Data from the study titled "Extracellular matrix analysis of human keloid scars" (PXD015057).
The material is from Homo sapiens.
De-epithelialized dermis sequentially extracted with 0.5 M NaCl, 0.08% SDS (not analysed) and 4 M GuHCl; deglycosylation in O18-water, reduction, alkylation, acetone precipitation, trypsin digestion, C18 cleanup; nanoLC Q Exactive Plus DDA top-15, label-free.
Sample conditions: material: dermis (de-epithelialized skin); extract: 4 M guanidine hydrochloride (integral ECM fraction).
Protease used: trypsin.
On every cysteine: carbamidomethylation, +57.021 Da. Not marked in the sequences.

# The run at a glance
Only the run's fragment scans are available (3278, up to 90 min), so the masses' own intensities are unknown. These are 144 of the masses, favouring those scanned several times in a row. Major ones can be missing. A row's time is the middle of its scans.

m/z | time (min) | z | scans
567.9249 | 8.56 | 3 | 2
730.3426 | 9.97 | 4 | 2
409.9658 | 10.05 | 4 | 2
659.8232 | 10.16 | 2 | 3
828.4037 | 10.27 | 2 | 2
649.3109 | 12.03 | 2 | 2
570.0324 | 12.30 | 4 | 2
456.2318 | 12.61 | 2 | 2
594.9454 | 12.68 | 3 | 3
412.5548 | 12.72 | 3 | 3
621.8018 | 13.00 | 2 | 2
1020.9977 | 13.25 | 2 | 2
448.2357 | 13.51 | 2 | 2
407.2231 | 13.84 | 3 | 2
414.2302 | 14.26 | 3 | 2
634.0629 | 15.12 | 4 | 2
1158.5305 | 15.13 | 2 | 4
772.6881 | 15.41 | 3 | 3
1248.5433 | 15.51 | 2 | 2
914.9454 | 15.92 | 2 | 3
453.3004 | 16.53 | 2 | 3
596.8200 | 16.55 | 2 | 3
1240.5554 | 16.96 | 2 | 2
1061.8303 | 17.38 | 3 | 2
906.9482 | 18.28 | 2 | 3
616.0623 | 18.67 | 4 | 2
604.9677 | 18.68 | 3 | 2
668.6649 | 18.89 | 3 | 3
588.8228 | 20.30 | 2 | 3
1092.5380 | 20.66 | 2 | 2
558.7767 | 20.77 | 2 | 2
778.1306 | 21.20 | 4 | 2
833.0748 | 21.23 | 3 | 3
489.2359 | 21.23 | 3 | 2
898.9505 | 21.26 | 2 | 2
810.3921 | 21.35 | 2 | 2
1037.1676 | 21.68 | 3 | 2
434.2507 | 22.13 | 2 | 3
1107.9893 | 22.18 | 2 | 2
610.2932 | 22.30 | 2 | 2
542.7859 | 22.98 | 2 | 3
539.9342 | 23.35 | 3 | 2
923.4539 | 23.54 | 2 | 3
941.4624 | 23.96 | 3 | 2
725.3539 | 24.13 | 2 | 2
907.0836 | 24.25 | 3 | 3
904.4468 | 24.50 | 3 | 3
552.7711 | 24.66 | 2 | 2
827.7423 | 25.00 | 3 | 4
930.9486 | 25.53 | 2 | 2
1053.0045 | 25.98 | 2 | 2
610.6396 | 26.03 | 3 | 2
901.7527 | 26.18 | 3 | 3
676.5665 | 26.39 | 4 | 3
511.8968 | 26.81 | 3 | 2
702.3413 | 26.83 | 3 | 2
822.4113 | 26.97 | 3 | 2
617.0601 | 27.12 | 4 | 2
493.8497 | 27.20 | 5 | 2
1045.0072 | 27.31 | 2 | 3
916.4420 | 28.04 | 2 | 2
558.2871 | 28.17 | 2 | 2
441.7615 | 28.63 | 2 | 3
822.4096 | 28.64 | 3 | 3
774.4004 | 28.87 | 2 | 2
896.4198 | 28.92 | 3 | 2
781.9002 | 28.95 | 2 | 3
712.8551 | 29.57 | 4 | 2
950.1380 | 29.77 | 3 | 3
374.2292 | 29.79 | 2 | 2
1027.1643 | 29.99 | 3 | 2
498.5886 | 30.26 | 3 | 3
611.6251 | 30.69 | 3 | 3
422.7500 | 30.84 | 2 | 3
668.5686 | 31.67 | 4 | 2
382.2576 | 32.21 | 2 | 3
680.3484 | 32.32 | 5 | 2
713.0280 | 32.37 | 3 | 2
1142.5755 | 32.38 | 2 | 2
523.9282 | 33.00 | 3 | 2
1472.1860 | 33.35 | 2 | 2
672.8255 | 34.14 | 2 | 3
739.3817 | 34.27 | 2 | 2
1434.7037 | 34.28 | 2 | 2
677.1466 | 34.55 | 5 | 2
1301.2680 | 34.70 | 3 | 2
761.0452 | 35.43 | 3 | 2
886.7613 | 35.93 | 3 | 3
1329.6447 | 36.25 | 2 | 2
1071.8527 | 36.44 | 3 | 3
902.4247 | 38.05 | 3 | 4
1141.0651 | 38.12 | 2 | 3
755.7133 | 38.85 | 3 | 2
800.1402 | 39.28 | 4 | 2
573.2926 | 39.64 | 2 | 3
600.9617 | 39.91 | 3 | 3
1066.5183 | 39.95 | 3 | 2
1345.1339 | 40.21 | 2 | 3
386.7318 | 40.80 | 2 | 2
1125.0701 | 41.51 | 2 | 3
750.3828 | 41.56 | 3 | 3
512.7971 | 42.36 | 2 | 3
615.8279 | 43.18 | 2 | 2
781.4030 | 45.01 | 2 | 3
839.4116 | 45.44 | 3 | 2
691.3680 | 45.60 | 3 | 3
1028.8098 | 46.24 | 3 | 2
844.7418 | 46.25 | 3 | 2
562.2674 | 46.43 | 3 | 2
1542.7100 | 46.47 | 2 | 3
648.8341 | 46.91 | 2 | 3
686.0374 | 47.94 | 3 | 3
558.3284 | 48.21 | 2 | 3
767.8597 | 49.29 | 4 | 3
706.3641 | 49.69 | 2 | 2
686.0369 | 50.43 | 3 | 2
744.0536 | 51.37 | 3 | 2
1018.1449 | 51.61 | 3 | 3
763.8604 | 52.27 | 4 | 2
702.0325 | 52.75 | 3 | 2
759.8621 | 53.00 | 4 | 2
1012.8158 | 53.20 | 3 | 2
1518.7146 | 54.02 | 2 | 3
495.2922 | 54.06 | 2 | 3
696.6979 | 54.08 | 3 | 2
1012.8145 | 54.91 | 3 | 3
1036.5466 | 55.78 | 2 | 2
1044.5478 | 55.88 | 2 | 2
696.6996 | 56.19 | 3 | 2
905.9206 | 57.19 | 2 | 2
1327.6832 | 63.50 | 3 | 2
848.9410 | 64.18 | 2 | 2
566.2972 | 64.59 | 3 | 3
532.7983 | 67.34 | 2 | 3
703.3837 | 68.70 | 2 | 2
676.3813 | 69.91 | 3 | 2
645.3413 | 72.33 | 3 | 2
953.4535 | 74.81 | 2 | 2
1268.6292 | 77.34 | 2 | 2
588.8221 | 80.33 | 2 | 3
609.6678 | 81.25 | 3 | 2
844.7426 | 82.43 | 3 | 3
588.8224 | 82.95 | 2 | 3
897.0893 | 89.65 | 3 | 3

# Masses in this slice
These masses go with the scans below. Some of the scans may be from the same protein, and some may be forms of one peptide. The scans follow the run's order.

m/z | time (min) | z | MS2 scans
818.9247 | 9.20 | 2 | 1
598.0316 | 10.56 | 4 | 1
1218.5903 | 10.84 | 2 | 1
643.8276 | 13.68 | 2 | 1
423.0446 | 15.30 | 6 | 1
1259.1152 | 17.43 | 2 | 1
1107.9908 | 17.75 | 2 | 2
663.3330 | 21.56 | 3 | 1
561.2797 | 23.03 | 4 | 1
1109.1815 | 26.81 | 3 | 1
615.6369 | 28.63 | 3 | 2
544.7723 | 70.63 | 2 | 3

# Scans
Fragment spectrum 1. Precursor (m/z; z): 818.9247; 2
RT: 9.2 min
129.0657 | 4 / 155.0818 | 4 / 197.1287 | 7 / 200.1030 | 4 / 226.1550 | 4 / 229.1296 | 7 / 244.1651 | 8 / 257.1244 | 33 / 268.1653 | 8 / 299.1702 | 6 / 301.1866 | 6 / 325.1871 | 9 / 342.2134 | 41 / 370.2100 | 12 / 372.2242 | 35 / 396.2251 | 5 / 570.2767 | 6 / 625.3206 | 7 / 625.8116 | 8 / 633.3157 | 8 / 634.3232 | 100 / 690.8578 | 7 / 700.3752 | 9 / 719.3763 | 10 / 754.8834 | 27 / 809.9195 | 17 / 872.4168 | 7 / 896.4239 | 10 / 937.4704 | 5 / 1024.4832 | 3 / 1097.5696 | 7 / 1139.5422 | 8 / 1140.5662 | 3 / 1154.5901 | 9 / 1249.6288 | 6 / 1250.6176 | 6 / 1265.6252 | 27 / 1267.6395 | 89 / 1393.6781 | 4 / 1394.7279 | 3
Best match: GAAGLP[+15.9949]GPKGDRGDAGPK
ID confidence: strong, 90%
Source protein: Collagen alpha-1(I) chain (COL1A1, P02452)
Matched peaks: y2+ +PK 244.17 | y3+ +G 301.19 | y4+ +A 372.22 | y7+ +RGD 700.38 | y9+ +GD 872.42 | y11+ +PK 1097.57 | y12+ +G 1154.59 | y13+ +P[+15.9949] 1267.64 | y13++ 634.32 | y15++ +GL 719.38 | b2+ +GA 129.07 | b3+ +A 200.10 | b4+ +G 257.12 | b5+ +L 370.21 | b11+ 937.47 | b14+ +RGD 1265.63 | b14++ 633.32 | b16+ +AG 1393.68 | y2-H2O+ 226.16 | y13-H2O+ 1249.63 | y13-NH3+ 1250.62 | y13-H2O++ 625.32 | y13-NH3++ 625.81 | a4+ 229.13 | a5+ 342.21 | precursor-H2O++ 809.92 | internal GP 155.08 | internal P[+15.9949]GPK 396.23

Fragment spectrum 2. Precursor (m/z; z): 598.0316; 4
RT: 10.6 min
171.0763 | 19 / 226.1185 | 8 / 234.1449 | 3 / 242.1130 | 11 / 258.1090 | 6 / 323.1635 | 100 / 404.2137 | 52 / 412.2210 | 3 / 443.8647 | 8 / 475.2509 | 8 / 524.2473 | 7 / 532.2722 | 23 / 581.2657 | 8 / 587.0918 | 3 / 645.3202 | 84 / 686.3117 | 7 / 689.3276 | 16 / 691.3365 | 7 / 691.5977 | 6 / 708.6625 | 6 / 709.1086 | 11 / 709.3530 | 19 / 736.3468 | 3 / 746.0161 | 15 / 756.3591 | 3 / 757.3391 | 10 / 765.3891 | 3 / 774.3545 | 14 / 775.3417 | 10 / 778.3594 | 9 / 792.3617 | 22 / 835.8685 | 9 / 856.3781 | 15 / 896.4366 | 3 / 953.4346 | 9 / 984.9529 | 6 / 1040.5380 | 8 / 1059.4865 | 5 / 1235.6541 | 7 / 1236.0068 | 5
Best match: GPSGPQGPGGPP[+15.9949]GP[+15.9949]KGNSGEP[+15.9949]GAP[+15.9949]GSK
ID confidence: very weak, 25%
Alternative assignments: GPSGPQGPGGP[+15.9949]P[+15.9949]GPKGNSGEP[+15.9949]GAP[+15.9949]GSK - very weak, 10%
Source protein: Collagen alpha-1(I) chain (COL1A1, P02452), if the peptide is right
Matched peaks under the best match: y2+ +SK 234.14 | y4+ +P[+15.9949]G 404.21 | y5+ +A 475.25 | y6+ +G 532.27 | y7+ +P[+15.9949] 645.32 | y7++ 323.16 | y8+ +E 774.35 | b3+ +GPS 242.11 | b6+ +GPQ 524.25 | b7+ +G 581.27 | b10+ +PGG 792.36 | b13+ +PP[+15.9949]G 1059.49 | b17++ 736.35 | y8-H2O+ 756.36 | y8-NH3+ 757.34 | b10-NH3+ 775.34 | internal P[+15.9949]G 171.08 | internal PQ 226.12 | internal P[+15.9949]GS 258.11 | internal P[+15.9949]GP[+15.9949]K 412.22

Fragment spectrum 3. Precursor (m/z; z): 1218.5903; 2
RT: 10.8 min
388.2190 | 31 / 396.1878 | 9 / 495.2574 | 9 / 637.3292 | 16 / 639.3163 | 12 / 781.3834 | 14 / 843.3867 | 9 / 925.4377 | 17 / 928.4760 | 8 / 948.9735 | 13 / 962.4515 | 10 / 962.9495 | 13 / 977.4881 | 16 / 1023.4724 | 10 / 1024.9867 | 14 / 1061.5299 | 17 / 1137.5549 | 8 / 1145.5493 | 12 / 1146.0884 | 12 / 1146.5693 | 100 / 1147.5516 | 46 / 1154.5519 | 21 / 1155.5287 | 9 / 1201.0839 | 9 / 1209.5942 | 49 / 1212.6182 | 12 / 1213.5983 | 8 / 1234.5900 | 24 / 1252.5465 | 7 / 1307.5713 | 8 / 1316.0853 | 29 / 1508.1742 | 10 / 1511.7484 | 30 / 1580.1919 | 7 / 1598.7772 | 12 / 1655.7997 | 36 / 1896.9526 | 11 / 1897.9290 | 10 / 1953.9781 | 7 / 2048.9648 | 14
Best match: GSP[+15.9949]GPAGP[+15.9949]KGSP[+15.9949]GEAGRP[+15.9949]GEAGLP[+15.9949]GAK
ID confidence: weak, 40%
Source protein: Collagen alpha-1(I) chain (COL1A1, P02452), if the peptide is right
Matched peaks: y4+ 388.22 | y10+ 928.48 | y16+ 1511.75 | y17+ +S 1598.78 | y18+ +G 1655.80 | y20+ +P[+15.9949]K 1896.95 | y20++ 948.97 | y21+ +G 1953.98 | y21++ 977.49 | y23++ +PA 1061.53 | y25++ +P[+15.9949]G 1146.57 | b9+ 781.38 | b11+ +GS 925.44 | b23+ 2048.96 | b23++ 1024.99 | b26++ +P[+15.9949]GA 1145.55 | y25-H2O++ 1137.55 | precursor-H2O++ 1209.59 | internal P[+15.9949]GPAG 396.19

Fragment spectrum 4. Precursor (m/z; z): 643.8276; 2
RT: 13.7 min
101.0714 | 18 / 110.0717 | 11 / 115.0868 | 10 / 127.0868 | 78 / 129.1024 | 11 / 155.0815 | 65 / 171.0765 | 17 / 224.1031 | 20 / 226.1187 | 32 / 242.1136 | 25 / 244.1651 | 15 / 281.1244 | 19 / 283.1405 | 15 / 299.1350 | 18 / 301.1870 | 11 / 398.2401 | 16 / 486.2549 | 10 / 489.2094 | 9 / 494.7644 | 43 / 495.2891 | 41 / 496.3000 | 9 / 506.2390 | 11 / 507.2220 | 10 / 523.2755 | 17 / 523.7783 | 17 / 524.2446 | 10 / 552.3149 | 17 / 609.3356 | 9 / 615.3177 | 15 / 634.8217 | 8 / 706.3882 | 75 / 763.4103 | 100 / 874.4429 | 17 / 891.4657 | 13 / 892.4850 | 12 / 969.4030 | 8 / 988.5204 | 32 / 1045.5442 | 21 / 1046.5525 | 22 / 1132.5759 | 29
Best match: GPSGPQGPGGPPGPK
ID confidence: very strong, 99%
Source protein: Collagen alpha-1(I) chain (COL1A1, P02452)
Matched peaks: y2+ +PK 244.17 | y3+ +G 301.19 | y4+ +P 398.24 | y5+ +P 495.29 | y6+ +G 552.31 | y7+ +G 609.34 | y8+ +P 706.39 | y9+ +G 763.41 | y10+ +Q 891.47 | y11+ +P 988.52 | y11++ 494.76 | y12+ +G 1045.54 | y12++ 523.28 | y13+ +S 1132.58 | y14++ +P 615.32 | b2+ +GP 155.08 | b3+ +S 242.11 | b4+ +G 299.14 | b6+ +PQ 524.24 | y1-H2O+ 129.10 | y10-NH3+ 874.44 | y11-NH3++ 486.25 | b3-H2O+ 224.10 | b4-H2O+ 281.12 | b6-H2O+ 506.24 | b6-NH3+ 507.22 | a2+ 127.09 | precursor-H2O++ 634.82 | internal PQ 226.12 | internal GPQ 283.14 | immonium Q 101.07 | y12++ iso1 523.78 | y12+ iso1 1046.55

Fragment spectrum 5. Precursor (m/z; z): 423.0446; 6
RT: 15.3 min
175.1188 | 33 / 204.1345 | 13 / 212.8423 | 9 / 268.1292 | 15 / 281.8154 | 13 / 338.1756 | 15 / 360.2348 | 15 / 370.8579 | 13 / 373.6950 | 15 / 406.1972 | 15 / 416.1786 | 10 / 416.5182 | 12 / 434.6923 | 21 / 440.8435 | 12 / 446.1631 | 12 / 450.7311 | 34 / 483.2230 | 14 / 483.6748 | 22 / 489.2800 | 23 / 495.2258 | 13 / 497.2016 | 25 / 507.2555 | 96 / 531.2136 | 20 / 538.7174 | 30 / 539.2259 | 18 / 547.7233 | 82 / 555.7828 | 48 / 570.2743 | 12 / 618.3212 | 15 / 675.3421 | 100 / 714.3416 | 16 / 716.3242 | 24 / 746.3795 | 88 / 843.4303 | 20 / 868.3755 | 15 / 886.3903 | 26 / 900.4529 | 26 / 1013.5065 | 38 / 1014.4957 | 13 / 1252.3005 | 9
Best match: GDTGAKGEP[+15.9949]GPVGVQGPP[+15.9949]GPAGEEGKR
ID confidence: moderate, 70%
Source protein: Collagen alpha-1(I) chain (COL1A1, P02452), if the peptide is right
Matched peaks: y1+ +R 175.12 | y3+ +GK 360.23 | y4+ +E 489.28 | y5+ +E 618.32 | y6+ +G 675.34 | y6++ 338.18 | y7+ +A 746.38 | y7++ 373.70 | y8+ +P 843.43 | y8+++ 281.82 | y9+ +G 900.45 | y9++ 450.73 | y10+ +P[+15.9949] 1013.51 | y10++ 507.26 | y11++ +P 555.78 | y11+++ 370.86 | b8+ 716.32 | b10+ +P[+15.9949]G 886.39 | b13++ +PVG 570.27 | b10-H2O+ 868.38 | b10-H2O++ 434.69 | b11-H2O++ 483.22 | internal P[+15.9949]GP 268.13

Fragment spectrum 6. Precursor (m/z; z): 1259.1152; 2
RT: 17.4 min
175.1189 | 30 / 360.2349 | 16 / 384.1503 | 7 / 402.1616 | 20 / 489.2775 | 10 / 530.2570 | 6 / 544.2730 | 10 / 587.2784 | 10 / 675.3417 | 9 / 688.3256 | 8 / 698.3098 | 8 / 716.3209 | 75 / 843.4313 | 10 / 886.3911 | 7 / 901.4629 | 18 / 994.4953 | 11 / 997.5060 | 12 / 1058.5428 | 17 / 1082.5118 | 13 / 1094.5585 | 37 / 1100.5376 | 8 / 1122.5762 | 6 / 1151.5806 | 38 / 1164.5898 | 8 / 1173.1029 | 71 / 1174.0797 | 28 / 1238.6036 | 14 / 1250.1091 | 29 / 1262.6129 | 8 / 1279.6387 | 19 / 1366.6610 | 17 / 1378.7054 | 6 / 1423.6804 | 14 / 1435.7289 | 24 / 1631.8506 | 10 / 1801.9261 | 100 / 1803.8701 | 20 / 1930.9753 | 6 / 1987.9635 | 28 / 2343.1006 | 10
Best match: GDTGAKGEP[+15.9949]GPVGVQGPPGPAGEEGKR
ID confidence: moderate, 75%
Source protein: Collagen alpha-1(I) chain (COL1A1, P02452), if the peptide is right
Matched peaks: y1+ +R 175.12 | y3+ +GK 360.23 | y4+ +E 489.28 | y6+ +GE 675.34 | y8+ +PA 843.43 | y10+ +PG 997.51 | y11+ +P 1094.56 | y12+ +G 1151.58 | y13+ +Q 1279.64 | y14+ +V 1378.71 | y15+ +G 1435.73 | y17+ +PV 1631.85 | y19+ +P[+15.9949]G 1801.93 | y19++ 901.46 | y20+ +E 1930.98 | y21++ +G 994.50 | y22++ +K 1058.54 | y24++ +GA 1122.58 | y25++ +T 1173.10 | b5+ 402.16 | b6+ +K 530.26 | b7+ +G 587.28 | b8+ +E 716.32 | b10+ +P[+15.9949]G 886.39 | b12+ +PV 1082.51 | b14+ +GV 1238.60 | b15+ +Q 1366.66 | b16+ +G 1423.68 | y13-NH3+ 1262.61 | y25-NH3++ 1164.59 | b5-H2O+ 384.15 | b8-H2O+ 698.31 | a8+ 688.33 | precursor-H2O++ 1250.11

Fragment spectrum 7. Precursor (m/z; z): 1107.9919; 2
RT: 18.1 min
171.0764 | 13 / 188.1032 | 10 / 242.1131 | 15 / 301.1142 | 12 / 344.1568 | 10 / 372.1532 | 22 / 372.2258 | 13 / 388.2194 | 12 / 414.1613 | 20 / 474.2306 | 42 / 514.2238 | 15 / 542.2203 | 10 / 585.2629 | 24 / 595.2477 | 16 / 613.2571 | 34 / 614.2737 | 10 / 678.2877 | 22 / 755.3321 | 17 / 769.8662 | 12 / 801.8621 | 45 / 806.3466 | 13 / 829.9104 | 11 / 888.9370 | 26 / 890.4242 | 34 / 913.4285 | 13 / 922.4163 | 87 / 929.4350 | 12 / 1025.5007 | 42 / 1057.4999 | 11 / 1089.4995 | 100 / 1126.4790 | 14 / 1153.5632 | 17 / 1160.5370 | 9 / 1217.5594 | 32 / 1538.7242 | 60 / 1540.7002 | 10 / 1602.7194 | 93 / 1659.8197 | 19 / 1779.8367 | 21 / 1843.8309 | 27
Best match: GDAGAP[+15.9949]GAP[+15.9949]GSQGAP[+15.9949]GLQGM[+15.9949]P[+15.9949]GER
ID confidence: weak, 40%
Source protein: Collagen alpha-1(I) chain (COL1A1, P02452), if the peptide is right
Matched peaks: y4+ 474.23 | y6+ +GM[+15.9949] 678.29 | y7+ +Q 806.35 | y10+ +P[+15.9949]GL 1089.50 | y11+ +A 1160.54 | y12+ +G 1217.56 | y16+ 1602.72 | y16++ 801.86 | y19+ +P[+15.9949]GA 1843.83 | y19++ 922.42 | b4+ 301.11 | b5+ +A 372.15 | b7+ +P[+15.9949]G 542.22 | b8+ +A 613.26 | b14+ 1126.48 | y3-NH3+ 344.16 | y10-CH4SO+ 1025.50 | y12-CH4SO+ 1153.56 | y16-CH4SO+ 1538.72 | y16-CH4SO++ 769.87 | y19-CH4SO+ 1779.84 | b8-H2O+ 595.25 | a7+ 514.22 | a8+ 585.26 | internal P[+15.9949]G 171.08 | internal GAP[+15.9949] 242.11

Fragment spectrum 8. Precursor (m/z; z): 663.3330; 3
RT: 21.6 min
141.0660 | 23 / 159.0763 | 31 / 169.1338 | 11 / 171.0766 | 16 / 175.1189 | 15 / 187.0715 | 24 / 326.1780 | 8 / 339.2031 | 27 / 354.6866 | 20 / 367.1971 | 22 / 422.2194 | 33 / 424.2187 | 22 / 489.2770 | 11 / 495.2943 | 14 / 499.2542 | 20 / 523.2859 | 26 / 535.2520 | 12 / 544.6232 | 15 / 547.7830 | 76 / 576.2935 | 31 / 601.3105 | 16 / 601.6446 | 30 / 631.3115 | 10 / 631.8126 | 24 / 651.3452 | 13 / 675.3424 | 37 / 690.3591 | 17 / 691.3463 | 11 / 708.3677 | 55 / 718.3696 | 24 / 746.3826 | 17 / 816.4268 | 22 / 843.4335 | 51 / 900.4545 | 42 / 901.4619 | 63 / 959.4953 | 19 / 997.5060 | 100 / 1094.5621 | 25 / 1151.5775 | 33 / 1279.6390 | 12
Best match: GEP[+15.9949]GPVGVQGPPGPAGEEGKR
ID confidence: moderate, 75%
Source protein: Collagen alpha-1(I) chain (COL1A1, P02452), if the peptide is right
Matched peaks: y1+ +R 175.12 | y4+ +EGK 489.28 | y6+ +GE 675.34 | y7+ +A 746.38 | y8+ +P 843.43 | y8++ 422.22 | y9+ +G 900.45 | y10+ +P 997.51 | y10++ 499.25 | y11+ +P 1094.56 | y11++ 547.78 | y12+ +G 1151.58 | y12++ 576.29 | y13+ +Q 1279.64 | y15++ +GV 718.37 | y17++ +PV 816.43 | y19++ +P[+15.9949]G 901.46 | y19+++ 601.31 | b2+ +GE 187.07 | y13-H2O++ 631.31 | y13-NH3++ 631.81 | b6-H2O+ 535.25 | b8-H2O+ 691.35 | a2+ 159.08 | internal P[+15.9949]G 171.08 | internal P[+15.9949]GPV 367.20 | internal P[+15.9949]GPVG 424.22 | internal P[+15.9949]GPVGV 523.29 | y19+++ iso1 601.64

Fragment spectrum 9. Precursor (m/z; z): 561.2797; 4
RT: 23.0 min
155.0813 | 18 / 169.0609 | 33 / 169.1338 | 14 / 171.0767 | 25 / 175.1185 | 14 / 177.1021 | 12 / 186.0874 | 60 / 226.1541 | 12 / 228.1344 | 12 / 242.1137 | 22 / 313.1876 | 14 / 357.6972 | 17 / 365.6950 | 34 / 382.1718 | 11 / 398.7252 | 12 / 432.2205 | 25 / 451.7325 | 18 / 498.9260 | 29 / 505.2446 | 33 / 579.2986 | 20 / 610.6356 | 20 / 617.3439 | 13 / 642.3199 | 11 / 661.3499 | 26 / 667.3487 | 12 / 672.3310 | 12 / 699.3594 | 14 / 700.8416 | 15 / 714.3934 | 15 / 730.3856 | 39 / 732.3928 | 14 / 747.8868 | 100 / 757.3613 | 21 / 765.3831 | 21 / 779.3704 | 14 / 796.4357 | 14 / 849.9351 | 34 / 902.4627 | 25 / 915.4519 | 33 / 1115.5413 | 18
Best match: GQAGVMGFPGPKGAAGEP[+15.9949]GKAGER
ID confidence: weak, 40%
Source protein: Collagen alpha-1(I) chain (COL1A1, P02452), if the peptide is right
Matched peaks: y1+ +R 175.12 | y4+ +AGE 432.22 | y6+ +GK 617.34 | y7+ +P[+15.9949] 730.39 | y7++ 365.70 | y12+ 1115.54 | y15++ +GPK 699.36 | y16++ +P 747.89 | y16+++ 498.93 | y18++ +GF 849.94 | y19++ +M 915.45 | y19+++ 610.64 | b2+ +GQ 186.09 | b2-NH3+ 169.06 | internal PG 155.08 | internal P[+15.9949]G 171.08 | internal PK 226.15 | internal AGV 228.13

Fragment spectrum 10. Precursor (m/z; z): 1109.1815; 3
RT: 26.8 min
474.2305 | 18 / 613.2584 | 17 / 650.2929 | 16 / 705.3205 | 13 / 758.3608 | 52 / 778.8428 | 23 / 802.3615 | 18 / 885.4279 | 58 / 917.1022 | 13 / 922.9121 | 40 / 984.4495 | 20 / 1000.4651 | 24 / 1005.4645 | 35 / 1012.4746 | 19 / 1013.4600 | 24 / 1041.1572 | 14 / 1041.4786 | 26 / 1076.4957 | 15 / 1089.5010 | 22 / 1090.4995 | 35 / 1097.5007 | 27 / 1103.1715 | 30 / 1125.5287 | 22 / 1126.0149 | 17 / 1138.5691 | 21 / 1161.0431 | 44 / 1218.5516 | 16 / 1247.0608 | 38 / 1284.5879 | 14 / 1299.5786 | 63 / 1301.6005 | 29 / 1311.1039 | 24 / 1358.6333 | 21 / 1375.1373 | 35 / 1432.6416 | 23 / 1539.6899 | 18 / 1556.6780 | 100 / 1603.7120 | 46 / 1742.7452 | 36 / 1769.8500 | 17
Best match: GFSGLDGAKGDAGPAGPKGEP[+15.9949]GSP[+15.9949]GENGAP[+15.9949]GQMGPR
ID confidence: very weak, 35%
Source protein: Collagen alpha-1(I) chain (COL1A1, P02452), if the peptide is right
Matched peaks: y7+ 758.36 | y10+ +NGA 1000.47 | y13+ +P[+15.9949]GE 1299.58 | y13++ 650.29 | y16+ +P[+15.9949]GS 1556.68 | y16++ 778.84 | y18+ +GE 1742.75 | y20++ +PK 984.45 | y25++ 1161.04 | y26++ +D 1218.55 | y27++ +G 1247.06 | y28++ +K 1311.10 | y30++ +GA 1375.14 | y31++ +D 1432.64 | b8+ 705.32 | b11+ +KGD 1005.46 | b12+ +A 1076.50 | b16+ 1358.63 | b20+ 1769.85 | b20++ 885.43 | b29++ 1284.59 | b25-NH3++ 1090.50 | precursor-H2O+++ 1103.17

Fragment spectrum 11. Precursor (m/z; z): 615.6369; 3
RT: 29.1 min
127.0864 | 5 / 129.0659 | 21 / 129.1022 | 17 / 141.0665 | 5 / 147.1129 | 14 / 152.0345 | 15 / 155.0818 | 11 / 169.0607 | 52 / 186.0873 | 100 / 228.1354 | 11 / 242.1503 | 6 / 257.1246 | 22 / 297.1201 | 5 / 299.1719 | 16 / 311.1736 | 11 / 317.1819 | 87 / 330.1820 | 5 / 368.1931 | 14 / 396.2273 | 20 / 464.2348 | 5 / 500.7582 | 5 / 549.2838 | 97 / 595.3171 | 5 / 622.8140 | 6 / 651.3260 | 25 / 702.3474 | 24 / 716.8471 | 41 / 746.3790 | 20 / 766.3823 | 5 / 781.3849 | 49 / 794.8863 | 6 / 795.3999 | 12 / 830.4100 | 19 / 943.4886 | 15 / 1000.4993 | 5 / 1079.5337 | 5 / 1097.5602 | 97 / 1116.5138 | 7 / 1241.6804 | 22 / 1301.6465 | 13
Best match: GQAGVMGFPGP[+15.9949]KGAAGEP[+15.9949]GK
ID confidence: moderate, 70%
Source protein: Collagen alpha-1(I) chain (COL1A1, P02452), if the peptide is right
Matched peaks: y1+ +K 147.11 | y3+ +P[+15.9949]G 317.18 | y8+ 702.35 | y10+ +P[+15.9949]K 943.49 | y11+ +G 1000.50 | y11++ 500.76 | y12+ +P 1097.56 | y12++ 549.28 | y13++ +F 622.81 | y14+ +G 1301.65 | y14++ 651.33 | y15++ +M 716.85 | y16++ +V 766.38 | y17++ +G 794.89 | y18++ +A 830.41 | b2+ +GQ 186.09 | b3+ +A 257.12 | y1-H2O+ 129.10 | y3-H2O+ 299.17 | b2-NH3+ 169.06 | b4-NH3+ 297.12 | internal PG-CO 127.09 | internal AG 129.07 | internal PG 155.08 | internal AGV 228.14 | internal P[+15.9949]K 242.15 | internal PGP[+15.9949]K 396.23

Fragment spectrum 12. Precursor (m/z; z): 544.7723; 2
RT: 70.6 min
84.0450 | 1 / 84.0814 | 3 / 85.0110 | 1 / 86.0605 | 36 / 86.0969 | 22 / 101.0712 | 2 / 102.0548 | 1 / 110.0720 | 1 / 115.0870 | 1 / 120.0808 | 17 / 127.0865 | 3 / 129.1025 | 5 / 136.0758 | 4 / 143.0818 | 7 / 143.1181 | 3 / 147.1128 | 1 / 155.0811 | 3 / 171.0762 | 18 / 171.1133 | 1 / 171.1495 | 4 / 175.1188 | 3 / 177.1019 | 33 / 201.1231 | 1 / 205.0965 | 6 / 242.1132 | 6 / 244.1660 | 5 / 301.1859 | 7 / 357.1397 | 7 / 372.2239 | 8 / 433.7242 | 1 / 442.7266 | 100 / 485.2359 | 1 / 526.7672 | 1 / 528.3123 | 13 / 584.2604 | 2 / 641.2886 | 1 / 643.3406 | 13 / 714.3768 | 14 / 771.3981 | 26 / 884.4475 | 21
Best match: GFP[+15.9949]GADGVAGPK
ID confidence: strong, 90%
Source protein: Collagen alpha-1(I) chain (COL1A1, P02452)
Matched peaks: y1+ +K 147.11 | y2+ +P 244.17 | y3+ +G 301.19 | y4+ +A 372.22 | y6+ +GV 528.31 | y7+ +D 643.34 | y8+ +A 714.38 | y9+ +G 771.40 | y10+ +P[+15.9949] 884.45 | y10++ 442.73 | b2+ +GF 205.10 | y1-H2O+ 129.10 | y10-H2O++ 433.72 | a2+ 177.10 | internal GP-CO 127.09 | internal P[+15.9949]G-CO 143.08 | internal VA-CO 143.12 | internal GP 155.08 | internal P[+15.9949]G 171.08 | internal VA 171.11 | internal P[+15.9949]GA 242.11 | internal P[+15.9949]GAD 357.14 | immonium K-NH3 84.08 | immonium F 120.08

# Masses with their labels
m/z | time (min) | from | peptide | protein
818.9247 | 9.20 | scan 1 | GAAGLP[+15.9949]GPKGDRGDAGPK | COL1A1
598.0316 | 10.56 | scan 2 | GPSGPQGPGGPP[+15.9949]GP[+15.9949]KGNSGEP[+15.9949]GAP[+15.9949]GSK (only a guess) | COL1A1, if the peptide is right
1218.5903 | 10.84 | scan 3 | GSP[+15.9949]GPAGP[+15.9949]KGSP[+15.9949]GEAGRP[+15.9949]GEAGLP[+15.9949]GAK (only a guess) | COL1A1, if the peptide is right
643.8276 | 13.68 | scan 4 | GPSGPQGPGGPPGPK | COL1A1
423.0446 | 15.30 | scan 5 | GDTGAKGEP[+15.9949]GPVGVQGPP[+15.9949]GPAGEEGKR (uncertain) | COL1A1, if the peptide is right
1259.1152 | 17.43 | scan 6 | GDTGAKGEP[+15.9949]GPVGVQGPPGPAGEEGKR (uncertain) | COL1A1, if the peptide is right
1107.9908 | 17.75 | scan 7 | GDAGAP[+15.9949]GAP[+15.9949]GSQGAP[+15.9949]GLQGM[+15.9949]P[+15.9949]GER (only a guess) | COL1A1, if the peptide is right
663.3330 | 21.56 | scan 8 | GEP[+15.9949]GPVGVQGPPGPAGEEGKR (uncertain) | COL1A1, if the peptide is right
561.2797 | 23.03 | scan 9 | GQAGVMGFPGPKGAAGEP[+15.9949]GKAGER (only a guess) | COL1A1, if the peptide is right
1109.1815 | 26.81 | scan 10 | GFSGLDGAKGDAGPAGPKGEP[+15.9949]GSP[+15.9949]GENGAP[+15.9949]GQMGPR (only a guess) | COL1A1, if the peptide is right
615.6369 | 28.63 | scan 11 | GQAGVMGFPGP[+15.9949]KGAAGEP[+15.9949]GK (uncertain) | COL1A1, if the peptide is right
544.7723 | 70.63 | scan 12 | GFP[+15.9949]GADGVAGPK | COL1A1

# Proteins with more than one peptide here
- Scans 1, 4 and 12: 3 peptides of Collagen alpha-1(I) chain (COL1A1, P02452). These scans cover residues 416-430, 494-505 and 734-751 of its 1464 residues. Scans 2, 3, 5, 6, 7, 8, 9, 10 and 11 may belong here too.